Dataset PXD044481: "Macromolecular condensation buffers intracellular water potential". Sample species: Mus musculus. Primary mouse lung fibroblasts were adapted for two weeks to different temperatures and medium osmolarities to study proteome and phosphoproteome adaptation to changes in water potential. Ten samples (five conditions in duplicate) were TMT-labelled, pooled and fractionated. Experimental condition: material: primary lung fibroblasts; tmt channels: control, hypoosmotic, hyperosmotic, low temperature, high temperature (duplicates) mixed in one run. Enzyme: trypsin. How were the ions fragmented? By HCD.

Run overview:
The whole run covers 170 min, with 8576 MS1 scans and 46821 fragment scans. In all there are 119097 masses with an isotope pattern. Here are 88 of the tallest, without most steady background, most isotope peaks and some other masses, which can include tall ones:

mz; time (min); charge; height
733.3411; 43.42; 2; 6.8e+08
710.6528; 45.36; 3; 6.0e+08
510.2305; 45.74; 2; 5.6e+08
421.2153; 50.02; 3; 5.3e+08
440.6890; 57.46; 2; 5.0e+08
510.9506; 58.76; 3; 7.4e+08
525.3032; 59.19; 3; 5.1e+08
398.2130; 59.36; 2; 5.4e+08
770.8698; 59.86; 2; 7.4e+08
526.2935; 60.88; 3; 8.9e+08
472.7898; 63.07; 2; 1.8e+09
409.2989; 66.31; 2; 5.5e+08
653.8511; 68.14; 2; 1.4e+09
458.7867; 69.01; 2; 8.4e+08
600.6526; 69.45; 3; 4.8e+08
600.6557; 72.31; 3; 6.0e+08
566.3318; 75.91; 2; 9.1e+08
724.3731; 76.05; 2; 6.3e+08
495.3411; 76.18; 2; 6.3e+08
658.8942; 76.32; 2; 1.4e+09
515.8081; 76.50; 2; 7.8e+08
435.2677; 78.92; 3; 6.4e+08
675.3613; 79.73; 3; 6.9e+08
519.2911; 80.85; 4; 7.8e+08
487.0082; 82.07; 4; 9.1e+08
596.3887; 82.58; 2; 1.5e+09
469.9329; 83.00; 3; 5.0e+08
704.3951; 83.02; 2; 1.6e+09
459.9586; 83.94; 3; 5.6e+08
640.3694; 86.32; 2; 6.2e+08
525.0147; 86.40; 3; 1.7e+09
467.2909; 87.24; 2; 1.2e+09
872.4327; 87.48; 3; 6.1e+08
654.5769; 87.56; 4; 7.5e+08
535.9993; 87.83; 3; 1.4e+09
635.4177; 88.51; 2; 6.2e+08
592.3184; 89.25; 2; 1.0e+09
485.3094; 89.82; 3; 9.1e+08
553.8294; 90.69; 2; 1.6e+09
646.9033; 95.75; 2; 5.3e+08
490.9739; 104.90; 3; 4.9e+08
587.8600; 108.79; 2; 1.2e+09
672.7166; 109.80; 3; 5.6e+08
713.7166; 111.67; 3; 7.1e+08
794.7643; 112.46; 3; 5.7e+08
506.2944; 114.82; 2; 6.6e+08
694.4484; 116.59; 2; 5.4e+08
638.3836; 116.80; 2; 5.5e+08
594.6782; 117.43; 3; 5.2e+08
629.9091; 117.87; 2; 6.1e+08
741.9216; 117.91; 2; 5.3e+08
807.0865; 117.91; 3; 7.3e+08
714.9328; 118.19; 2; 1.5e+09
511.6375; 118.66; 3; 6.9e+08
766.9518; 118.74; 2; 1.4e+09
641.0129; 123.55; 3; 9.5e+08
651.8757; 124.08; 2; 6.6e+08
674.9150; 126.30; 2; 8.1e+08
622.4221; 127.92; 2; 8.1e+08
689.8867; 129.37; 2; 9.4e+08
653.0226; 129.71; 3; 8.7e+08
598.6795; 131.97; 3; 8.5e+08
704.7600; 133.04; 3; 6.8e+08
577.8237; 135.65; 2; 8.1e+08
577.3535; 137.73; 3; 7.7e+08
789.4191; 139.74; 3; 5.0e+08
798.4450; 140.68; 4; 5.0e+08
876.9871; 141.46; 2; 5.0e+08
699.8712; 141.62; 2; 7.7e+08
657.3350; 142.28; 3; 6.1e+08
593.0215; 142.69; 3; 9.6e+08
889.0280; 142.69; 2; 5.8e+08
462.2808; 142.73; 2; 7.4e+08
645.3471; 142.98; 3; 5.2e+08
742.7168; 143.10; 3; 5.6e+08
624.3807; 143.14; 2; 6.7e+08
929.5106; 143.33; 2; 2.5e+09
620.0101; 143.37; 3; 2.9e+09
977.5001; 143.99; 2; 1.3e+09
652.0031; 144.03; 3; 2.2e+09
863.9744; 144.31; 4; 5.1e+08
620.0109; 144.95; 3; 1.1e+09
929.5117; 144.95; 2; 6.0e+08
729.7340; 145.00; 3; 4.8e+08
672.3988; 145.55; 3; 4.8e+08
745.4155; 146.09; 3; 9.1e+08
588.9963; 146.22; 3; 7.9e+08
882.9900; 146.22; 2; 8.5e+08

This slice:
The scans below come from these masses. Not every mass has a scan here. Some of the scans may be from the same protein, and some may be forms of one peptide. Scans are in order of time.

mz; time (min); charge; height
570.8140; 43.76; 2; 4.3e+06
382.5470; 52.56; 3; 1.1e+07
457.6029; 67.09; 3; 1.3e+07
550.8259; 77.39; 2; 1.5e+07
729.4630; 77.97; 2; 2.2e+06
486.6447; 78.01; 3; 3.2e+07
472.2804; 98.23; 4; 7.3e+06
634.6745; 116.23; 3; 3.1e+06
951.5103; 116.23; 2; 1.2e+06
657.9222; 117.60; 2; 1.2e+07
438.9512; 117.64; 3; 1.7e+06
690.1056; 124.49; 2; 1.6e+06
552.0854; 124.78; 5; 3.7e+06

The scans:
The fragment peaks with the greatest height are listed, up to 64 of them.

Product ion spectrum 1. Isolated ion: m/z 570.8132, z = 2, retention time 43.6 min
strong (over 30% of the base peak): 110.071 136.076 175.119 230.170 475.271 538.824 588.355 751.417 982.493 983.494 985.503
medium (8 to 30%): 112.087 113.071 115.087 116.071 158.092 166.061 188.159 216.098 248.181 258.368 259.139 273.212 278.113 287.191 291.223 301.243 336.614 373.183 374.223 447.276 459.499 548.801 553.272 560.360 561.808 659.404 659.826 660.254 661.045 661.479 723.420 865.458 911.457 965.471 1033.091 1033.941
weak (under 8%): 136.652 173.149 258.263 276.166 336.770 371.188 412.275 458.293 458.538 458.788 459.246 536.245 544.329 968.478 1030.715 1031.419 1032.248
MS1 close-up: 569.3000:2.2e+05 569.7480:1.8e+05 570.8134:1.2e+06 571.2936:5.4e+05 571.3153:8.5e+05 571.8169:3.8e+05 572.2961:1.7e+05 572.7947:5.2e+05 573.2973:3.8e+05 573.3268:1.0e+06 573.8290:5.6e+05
Fragment annotation: {"175.119": "y1", "276.166": "y2", "553.272": "y4", "287.191": "b1", "374.223": "b2", "475.271": "b3", "588.355": "b4", "751.417": "b5", "865.458": "b6", "158.092": "y1-NH3", "259.139": "y2-NH3", "373.183": "y3-NH3", "536.245": "y4-NH3", "447.276": "a3", "560.360": "a4", "723.420": "a5", "561.808": "precursor-H2O^2", "216.098": "NT internal", "278.113": "YN internal", "112.087": "immonium R-NH3", "136.076": "immonium Y", "230.170": "whole tag"}
Proposed peptide: (tmt)-GSTIYNTR
Probability: 0.99
From: Elongation factor G, mitochondrial (Gfm1, Q8K0D5)

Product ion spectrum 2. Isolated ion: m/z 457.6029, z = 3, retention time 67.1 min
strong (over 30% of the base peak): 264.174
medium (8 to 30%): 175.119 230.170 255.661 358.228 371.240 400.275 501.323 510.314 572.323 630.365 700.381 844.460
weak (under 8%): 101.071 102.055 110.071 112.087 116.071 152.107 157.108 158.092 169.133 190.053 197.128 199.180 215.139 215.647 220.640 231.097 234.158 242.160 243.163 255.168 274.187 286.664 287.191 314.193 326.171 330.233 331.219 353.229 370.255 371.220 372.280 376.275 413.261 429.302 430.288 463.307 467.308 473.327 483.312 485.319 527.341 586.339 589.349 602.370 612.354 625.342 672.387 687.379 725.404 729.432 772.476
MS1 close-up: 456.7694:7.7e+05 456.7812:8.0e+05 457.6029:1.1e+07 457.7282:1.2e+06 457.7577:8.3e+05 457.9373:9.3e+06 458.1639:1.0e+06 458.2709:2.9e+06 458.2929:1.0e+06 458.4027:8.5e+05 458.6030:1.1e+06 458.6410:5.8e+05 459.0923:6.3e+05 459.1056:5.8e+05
Fragment annotation: {"175.119": "y1", "331.219": "y2", "430.288": "y3", "215.647": "y3^2", "527.341": "y4", "264.174": "y4^2", "371.220": "y6^2", "287.191": "b1", "400.275": "b2", "501.323": "b3", "630.365": "b4", "729.432": "b5", "844.460": "b6", "157.108": "y1-H2O", "158.092": "y1-NH3", "314.193": "y2-NH3", "413.261": "y3-NH3", "510.314": "y4-NH3", "255.661": "y4-NH3^2", "625.342": "y5-NH3", "483.312": "b3-H2O", "612.354": "b4-H2O", "372.280": "a2", "473.327": "a3", "602.370": "a4", "169.133": "PV-CO internal", "197.128": "PV internal", "215.139": "LT internal", "231.097": "TE internal", "353.229": "PVR internal", "102.055": "immonium E", "112.087": "immonium R-NH3", "230.170": "whole tag"}
Proposed peptide: (tmt)-GLTEVDPVRR
Probability: 0.99
From: Elongator complex protein 1 (Elp1, Q7TT37)

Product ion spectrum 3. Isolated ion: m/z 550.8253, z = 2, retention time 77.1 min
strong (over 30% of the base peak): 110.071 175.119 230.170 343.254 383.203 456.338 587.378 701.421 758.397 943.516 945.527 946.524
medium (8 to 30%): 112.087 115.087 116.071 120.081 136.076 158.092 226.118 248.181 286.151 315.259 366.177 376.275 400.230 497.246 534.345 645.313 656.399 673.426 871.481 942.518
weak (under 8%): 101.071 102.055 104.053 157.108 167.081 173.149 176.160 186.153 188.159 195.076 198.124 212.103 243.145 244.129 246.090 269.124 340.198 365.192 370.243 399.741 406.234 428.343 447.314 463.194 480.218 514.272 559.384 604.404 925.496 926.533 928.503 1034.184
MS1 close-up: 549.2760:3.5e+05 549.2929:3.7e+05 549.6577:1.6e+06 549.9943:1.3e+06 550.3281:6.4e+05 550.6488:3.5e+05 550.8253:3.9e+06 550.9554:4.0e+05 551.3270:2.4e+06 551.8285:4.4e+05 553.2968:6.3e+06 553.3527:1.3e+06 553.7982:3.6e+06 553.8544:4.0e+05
Fragment annotation: {"175.119": "y1", "400.230": "y3", "514.272": "y4", "645.313": "y5", "758.397": "y6", "343.254": "b1", "456.338": "b2", "587.378": "b3", "701.421": "b4", "926.533": "b6", "157.108": "y1-H2O", "158.092": "y1-NH3", "286.151": "y2-NH3", "383.203": "y3-NH3", "497.246": "y4-NH3", "315.259": "a1", "428.343": "a2", "559.384": "a3", "673.426": "a4", "198.124": "PQ-CO internal", "212.103": "NP internal", "226.118": "PQ internal", "246.090": "MN internal", "101.071": "immonium Q", "104.053": "immonium M", "112.087": "immonium R-NH3", "230.170": "whole tag"}
Proposed peptide: (tmt)-ILMNPQR
Probability: 0.99
From: Elongation factor G, mitochondrial (Gfm1, Q8K0D5)

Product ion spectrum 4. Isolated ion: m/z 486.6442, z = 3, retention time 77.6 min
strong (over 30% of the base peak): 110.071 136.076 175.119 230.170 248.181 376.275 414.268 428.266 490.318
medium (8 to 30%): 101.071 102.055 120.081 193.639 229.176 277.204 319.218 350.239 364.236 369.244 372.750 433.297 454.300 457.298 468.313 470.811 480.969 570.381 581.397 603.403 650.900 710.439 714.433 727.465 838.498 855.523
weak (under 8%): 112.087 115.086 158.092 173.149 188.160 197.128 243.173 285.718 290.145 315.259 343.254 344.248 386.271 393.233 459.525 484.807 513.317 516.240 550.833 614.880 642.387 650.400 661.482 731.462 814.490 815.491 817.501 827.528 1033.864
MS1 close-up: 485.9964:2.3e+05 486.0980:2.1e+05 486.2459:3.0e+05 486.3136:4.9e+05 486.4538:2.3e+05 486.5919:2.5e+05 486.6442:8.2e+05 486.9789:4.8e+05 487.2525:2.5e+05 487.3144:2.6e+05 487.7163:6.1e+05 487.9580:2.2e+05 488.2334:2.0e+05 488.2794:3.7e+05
Fragment annotation: {"376.275": "y1", "433.297": "y2", "490.318": "y3", "603.403": "y4", "731.462": "y5", "386.271": "b1", "193.639": "b1^2", "243.173": "b2^2", "727.465": "b4", "364.236": "b4^2", "855.523": "b5", "428.266": "b5^2", "484.807": "b6^2", "513.317": "b7^2", "714.433": "y5-NH3", "468.313": "b2-NH3", "581.397": "b3-NH3", "710.439": "b4-NH3", "838.498": "b5-NH3", "827.528": "a5", "480.969": "precursor-NH3^3", "101.071": "immonium Q", "102.055": "immonium E", "112.087": "immonium R-NH3", "230.170": "whole tag"}
Proposed peptide: (tmt)-RVIEQLGGK(tmt)
Probability: 0.99
From: V-type proton ATPase subunit H (Atp6v1h, Q8BVE3)

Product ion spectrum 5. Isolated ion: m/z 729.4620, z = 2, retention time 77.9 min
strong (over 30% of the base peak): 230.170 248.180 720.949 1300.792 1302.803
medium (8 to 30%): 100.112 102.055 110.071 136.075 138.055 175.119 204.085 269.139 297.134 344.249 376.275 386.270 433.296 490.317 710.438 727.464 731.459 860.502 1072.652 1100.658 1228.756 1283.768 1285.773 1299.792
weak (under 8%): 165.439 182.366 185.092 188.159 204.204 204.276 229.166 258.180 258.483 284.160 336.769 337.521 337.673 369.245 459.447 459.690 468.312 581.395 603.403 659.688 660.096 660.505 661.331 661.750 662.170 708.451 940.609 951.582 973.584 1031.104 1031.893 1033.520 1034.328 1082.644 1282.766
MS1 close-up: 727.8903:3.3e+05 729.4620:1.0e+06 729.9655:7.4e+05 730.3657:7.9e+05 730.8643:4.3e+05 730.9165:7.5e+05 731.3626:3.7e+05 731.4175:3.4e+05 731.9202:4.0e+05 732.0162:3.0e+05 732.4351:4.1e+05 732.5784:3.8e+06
The same neutral mass as scan 4, in a different charge state and at about the same time. Recurring here: that scan's b1, b4, y1, y2, y3, y4 and y5.
Fragment annotation: {"376.275": "y1", "433.296": "y2", "490.317": "y3", "603.403": "y4", "731.459": "y5", "860.502": "y6", "973.584": "y7", "1072.652": "y8", "386.270": "b1", "727.464": "b4", "1082.644": "b8", "468.312": "b2-NH3", "581.395": "b3-NH3", "710.438": "b4-NH3", "951.582": "b6-NH3", "720.949": "precursor-NH3^2", "102.055": "immonium E", "230.170": "whole tag"}
Proposed peptide: (tmt)-RVIEQLGGK(tmt)
Probability: 0.99
From: V-type proton ATPase subunit H (Atp6v1h, Q8BVE3)

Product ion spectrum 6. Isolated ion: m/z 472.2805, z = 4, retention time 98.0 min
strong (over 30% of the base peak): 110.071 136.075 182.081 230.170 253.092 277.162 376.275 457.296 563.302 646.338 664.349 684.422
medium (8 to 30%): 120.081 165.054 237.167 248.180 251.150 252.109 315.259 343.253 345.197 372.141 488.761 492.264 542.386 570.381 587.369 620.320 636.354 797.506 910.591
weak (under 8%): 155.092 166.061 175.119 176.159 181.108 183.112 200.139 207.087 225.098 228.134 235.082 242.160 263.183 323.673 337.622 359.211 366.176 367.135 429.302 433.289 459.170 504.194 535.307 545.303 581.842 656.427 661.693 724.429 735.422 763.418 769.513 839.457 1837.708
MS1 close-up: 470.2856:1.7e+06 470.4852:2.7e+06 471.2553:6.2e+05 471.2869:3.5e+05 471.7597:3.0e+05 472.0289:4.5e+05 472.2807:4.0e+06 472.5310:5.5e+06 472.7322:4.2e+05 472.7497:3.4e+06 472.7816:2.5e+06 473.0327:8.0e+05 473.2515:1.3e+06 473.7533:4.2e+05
Fragment annotation: {"376.275": "y1", "237.167": "y2^2", "587.369": "y3", "724.429": "y4", "839.457": "y5", "488.761": "y6^2", "545.303": "y7^2", "343.253": "b1", "457.296": "b2", "570.381": "b3", "684.422": "b4", "797.506": "b5", "910.591": "b6", "581.842": "b8^2", "763.418": "y11-H2O^2", "315.259": "a1", "429.302": "a2", "542.386": "a3", "656.427": "a4", "769.513": "a5", "200.139": "NL-CO internal", "225.098": "HD-CO internal", "228.134": "NL internal", "251.150": "IH internal", "252.109": "HN internal", "253.092": "HD internal", "366.176": "IHD internal", "367.135": "DHN internal", "504.194": "HDHN internal", "110.071": "immonium H", "230.170": "whole tag"}
Proposed peptide: (tmt)-INLNLIHDHNPK(tmt)
Probability: 0.99
From: Elongator complex protein 1 (Elp1, Q7TT37)

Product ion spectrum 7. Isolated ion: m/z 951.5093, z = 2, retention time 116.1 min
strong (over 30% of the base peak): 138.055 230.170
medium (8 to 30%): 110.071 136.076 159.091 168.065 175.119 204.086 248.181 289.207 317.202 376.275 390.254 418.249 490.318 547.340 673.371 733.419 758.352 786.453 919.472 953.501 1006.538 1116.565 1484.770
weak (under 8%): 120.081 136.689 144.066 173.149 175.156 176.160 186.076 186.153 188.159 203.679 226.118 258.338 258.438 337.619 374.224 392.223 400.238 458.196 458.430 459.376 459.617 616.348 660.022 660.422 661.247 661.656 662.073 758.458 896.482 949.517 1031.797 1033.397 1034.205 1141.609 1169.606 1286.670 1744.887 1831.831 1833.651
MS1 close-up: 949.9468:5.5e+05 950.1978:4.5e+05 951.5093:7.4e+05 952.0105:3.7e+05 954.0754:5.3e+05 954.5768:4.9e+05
Fragment annotation: {"376.275": "y1", "490.318": "y2", "547.340": "y3", "733.419": "y4", "896.482": "y5", "953.501": "y6", "1116.565": "y7", "1286.670": "y9", "1484.770": "y11", "317.202": "b1", "418.249": "b2", "616.348": "b4", "673.371": "b5", "786.453": "b6", "949.517": "b7", "1006.538": "b8", "1169.606": "b9", "400.238": "b2-H2O", "289.207": "a1", "390.254": "a2", "758.458": "a6", "1141.609": "a9", "136.076": "immonium Y", "159.091": "immonium W", "230.170": "whole tag"}
Proposed peptide: (tmt)-STPTGLYGYWGNK(tmt)
Probability: 0.99
From: Inositol polyphosphate 5-phosphatase K (Inpp5k, Q8C5L6)

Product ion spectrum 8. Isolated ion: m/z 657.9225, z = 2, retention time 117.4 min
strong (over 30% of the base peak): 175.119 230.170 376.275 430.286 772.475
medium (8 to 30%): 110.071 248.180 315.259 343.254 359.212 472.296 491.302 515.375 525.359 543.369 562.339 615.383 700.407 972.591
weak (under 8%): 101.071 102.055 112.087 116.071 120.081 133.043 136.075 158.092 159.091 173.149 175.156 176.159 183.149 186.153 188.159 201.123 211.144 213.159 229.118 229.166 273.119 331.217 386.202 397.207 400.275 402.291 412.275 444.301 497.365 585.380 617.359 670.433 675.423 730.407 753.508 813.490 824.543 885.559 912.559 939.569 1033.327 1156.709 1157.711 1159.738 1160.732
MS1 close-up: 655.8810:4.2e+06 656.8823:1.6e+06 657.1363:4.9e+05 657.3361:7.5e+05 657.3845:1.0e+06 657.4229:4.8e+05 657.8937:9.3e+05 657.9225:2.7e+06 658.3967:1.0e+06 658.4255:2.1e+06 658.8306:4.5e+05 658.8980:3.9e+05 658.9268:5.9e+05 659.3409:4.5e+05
Fragment annotation: {"376.275": "y1", "491.302": "y2", "562.339": "y3", "675.423": "y4", "772.475": "y5", "885.559": "y6", "972.591": "y7", "343.254": "b1", "430.286": "b2", "543.369": "b3", "753.508": "b5", "824.543": "b6", "939.569": "b7", "412.275": "b2-H2O", "525.359": "b3-H2O", "315.259": "a1", "402.291": "a2", "515.375": "a3", "183.149": "IP-CO internal", "201.123": "SI internal", "211.144": "IP internal", "397.207": "PLAD internal", "230.170": "whole tag"}
Proposed peptide: (tmt)-ISIPLADK(tmt)
Probability: 0.99
From: Biorientation of chromosomes in cell division protein 1-like 1 (Bod1l, E9Q6J5)

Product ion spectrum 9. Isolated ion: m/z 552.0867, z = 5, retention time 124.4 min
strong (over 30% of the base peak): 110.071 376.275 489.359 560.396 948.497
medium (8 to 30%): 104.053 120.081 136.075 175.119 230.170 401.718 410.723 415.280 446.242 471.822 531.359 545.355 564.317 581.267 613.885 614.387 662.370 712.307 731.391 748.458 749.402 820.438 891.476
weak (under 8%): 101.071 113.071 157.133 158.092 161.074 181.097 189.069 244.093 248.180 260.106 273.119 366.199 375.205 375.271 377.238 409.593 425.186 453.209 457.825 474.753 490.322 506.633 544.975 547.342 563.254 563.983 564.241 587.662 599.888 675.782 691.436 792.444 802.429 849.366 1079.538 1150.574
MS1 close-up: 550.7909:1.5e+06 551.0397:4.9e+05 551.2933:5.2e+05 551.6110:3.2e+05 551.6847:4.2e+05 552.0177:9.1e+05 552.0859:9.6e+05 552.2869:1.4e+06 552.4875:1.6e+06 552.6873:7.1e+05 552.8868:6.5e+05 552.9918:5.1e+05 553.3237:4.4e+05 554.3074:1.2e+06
Fragment annotation: {"175.119": "y1", "453.209": "y3", "581.267": "y4", "712.307": "y5", "849.366": "y6", "425.186": "y6^2", "415.280": "b3^2", "471.822": "b4^2", "545.355": "b5^2", "613.885": "b6^2", "409.593": "b6^3", "506.633": "b8^3", "544.975": "b9^3", "563.983": "b10^3", "587.662": "b11^3", "158.092": "y1-NH3", "273.119": "y2-NH3", "563.254": "y4-H2O", "564.241": "y4-NH3", "675.782": "y11-NH3^2", "244.093": "QD internal", "260.106": "MQ internal", "101.071": "immonium Q", "104.053": "immonium M", "110.071": "immonium H", "120.081": "immonium F", "136.075": "immonium Y", "230.170": "whole tag", "564.317": "b10^3 M+1", "614.387": "b6^2 M+1"}
Proposed peptide: (tmt)-K(tmt)IELFHYQDGAFHMQYDR
Probability: 0.99
From: Protein disulfide-isomerase A5 (Pdia5, Q921X9)

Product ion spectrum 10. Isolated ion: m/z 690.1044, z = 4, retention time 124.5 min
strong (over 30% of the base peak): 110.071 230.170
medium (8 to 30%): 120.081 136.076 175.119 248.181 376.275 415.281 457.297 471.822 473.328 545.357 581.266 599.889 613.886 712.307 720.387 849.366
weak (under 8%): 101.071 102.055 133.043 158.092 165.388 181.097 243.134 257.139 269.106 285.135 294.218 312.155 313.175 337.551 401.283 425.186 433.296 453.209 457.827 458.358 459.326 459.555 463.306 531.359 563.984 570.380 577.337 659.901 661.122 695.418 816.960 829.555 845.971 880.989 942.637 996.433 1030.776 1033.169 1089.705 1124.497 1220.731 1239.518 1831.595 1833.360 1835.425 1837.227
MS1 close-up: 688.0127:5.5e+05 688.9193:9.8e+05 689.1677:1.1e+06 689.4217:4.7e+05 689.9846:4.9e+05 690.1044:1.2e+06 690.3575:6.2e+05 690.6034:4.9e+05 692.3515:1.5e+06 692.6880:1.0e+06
Fragment annotation: {"175.119": "y1", "453.209": "y3", "581.266": "y4", "712.307": "y5", "849.366": "y6", "425.186": "y6^2", "996.433": "y7", "1124.497": "y9", "1239.518": "y10", "294.218": "b1^2", "829.555": "b3", "415.281": "b3^2", "942.637": "b4", "471.822": "b4^2", "1089.705": "b5", "545.357": "b5^2", "613.886": "b6^2", "695.418": "b7^2", "816.960": "b9^2", "563.984": "b10^3", "880.989": "b11^2", "158.092": "y1-NH3", "463.306": "b4-NH3^2", "243.134": "IE internal", "257.139": "FH-CO internal", "269.106": "HM internal", "285.135": "FH internal", "101.071": "immonium Q", "102.055": "immonium E", "110.071": "immonium H", "120.081": "immonium F", "136.076": "immonium Y", "230.170": "whole tag"}
Proposed peptide: (tmt)-K(tmt)IELFHYQDGAFHMQYDR as its M+1 isotope
Probability: 0.99
From: Protein disulfide-isomerase A5 (Pdia5, Q921X9)

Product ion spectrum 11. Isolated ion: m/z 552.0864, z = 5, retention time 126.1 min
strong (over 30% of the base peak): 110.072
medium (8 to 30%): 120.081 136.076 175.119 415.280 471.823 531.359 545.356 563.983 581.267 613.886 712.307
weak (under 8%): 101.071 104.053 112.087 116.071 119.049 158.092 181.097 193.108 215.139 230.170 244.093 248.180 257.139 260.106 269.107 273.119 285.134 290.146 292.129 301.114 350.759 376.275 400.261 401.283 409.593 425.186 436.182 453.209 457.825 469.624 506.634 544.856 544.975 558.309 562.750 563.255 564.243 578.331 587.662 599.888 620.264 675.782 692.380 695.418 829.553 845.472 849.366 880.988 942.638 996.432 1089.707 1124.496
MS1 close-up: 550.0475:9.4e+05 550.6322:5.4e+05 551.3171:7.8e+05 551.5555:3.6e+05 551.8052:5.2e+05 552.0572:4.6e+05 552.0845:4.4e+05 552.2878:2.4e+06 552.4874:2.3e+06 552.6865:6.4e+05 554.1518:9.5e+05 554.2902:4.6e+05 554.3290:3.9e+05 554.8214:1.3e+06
The same precursor as scan 9, but 2 min later. Shared peaks include that scan's b10^3, b11^3, y1, y3, y4, y5, y6 and y6^2.
Fragment annotation: {"175.119": "y1", "290.146": "y2", "453.209": "y3", "581.267": "y4", "712.307": "y5", "849.366": "y6", "425.186": "y6^2", "996.432": "y7", "1124.496": "y9", "562.750": "y9^2", "620.264": "y10^2", "350.759": "b2^2", "829.553": "b3", "415.280": "b3^2", "942.638": "b4", "471.823": "b4^2", "1089.707": "b5", "545.356": "b5^2", "613.886": "b6^2", "409.593": "b6^3", "695.418": "b7^2", "506.634": "b8^3", "544.975": "b9^3", "845.472": "b10^2", "563.983": "b10^3", "880.988": "b11^2", "587.662": "b11^3", "158.092": "y1-NH3", "273.119": "y2-NH3", "436.182": "y3-NH3", "563.255": "y4-H2O", "564.243": "y4-NH3", "675.782": "y11-NH3^2", "244.093": "QD internal", "257.139": "FH-CO internal", "260.106": "MQ internal", "269.107": "HM internal", "285.134": "FH internal", "292.129": "YQ internal", "301.114": "QDG internal", "101.071": "immonium Q", "104.053": "immonium M", "110.072": "immonium H", "112.087": "immonium R-NH3", "120.081": "immonium F", "136.076": "immonium Y", "230.170": "whole tag"}
Proposed peptide: (tmt)-K(tmt)IELFHYQDGAFHMQYDR
Probability: 0.99
From: Protein disulfide-isomerase A5 (Pdia5, Q921X9)

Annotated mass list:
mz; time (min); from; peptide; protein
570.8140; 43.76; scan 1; (tmt)-GSTIYNTR; Gfm1
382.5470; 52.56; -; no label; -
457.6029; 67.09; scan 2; (tmt)-GLTEVDPVRR; Elp1
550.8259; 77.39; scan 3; (tmt)-ILMNPQR; Gfm1
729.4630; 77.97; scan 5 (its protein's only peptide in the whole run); (tmt)-RVIEQLGGK(tmt); Atp6v1h (rests on one peptide)
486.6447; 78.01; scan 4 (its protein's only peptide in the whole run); (tmt)-RVIEQLGGK(tmt); Atp6v1h (rests on one peptide)
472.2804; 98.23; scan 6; (tmt)-INLNLIHDHNPK(tmt); Elp1
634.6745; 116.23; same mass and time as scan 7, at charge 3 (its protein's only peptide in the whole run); (tmt)-STPTGLYGYWGNK(tmt); Inpp5k (rests on one peptide)
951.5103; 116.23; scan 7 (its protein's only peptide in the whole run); (tmt)-STPTGLYGYWGNK(tmt); Inpp5k (rests on one peptide)
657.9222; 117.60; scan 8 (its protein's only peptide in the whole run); (tmt)-ISIPLADK(tmt); Bod1l (rests on one peptide)
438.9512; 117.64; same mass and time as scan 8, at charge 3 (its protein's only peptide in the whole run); (tmt)-ISIPLADK(tmt); Bod1l (rests on one peptide)
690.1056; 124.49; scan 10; (tmt)-K(tmt)IELFHYQDGAFHMQYDR as its M+1 isotope; Pdia5
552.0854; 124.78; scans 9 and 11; (tmt)-K(tmt)IELFHYQDGAFHMQYDR; Pdia5

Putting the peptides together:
- Scans 1 and 3: 2 peptides of Elongation factor G, mitochondrial (Gfm1, Q8K0D5). These scans cover residues 341-347 and 381-388 of its 751 residues.
- Scans 2 and 6: 2 peptides of Elongator complex protein 1 (Elp1, Q7TT37). These scans cover residues 40-49 and 751-762 of its 1333 residues.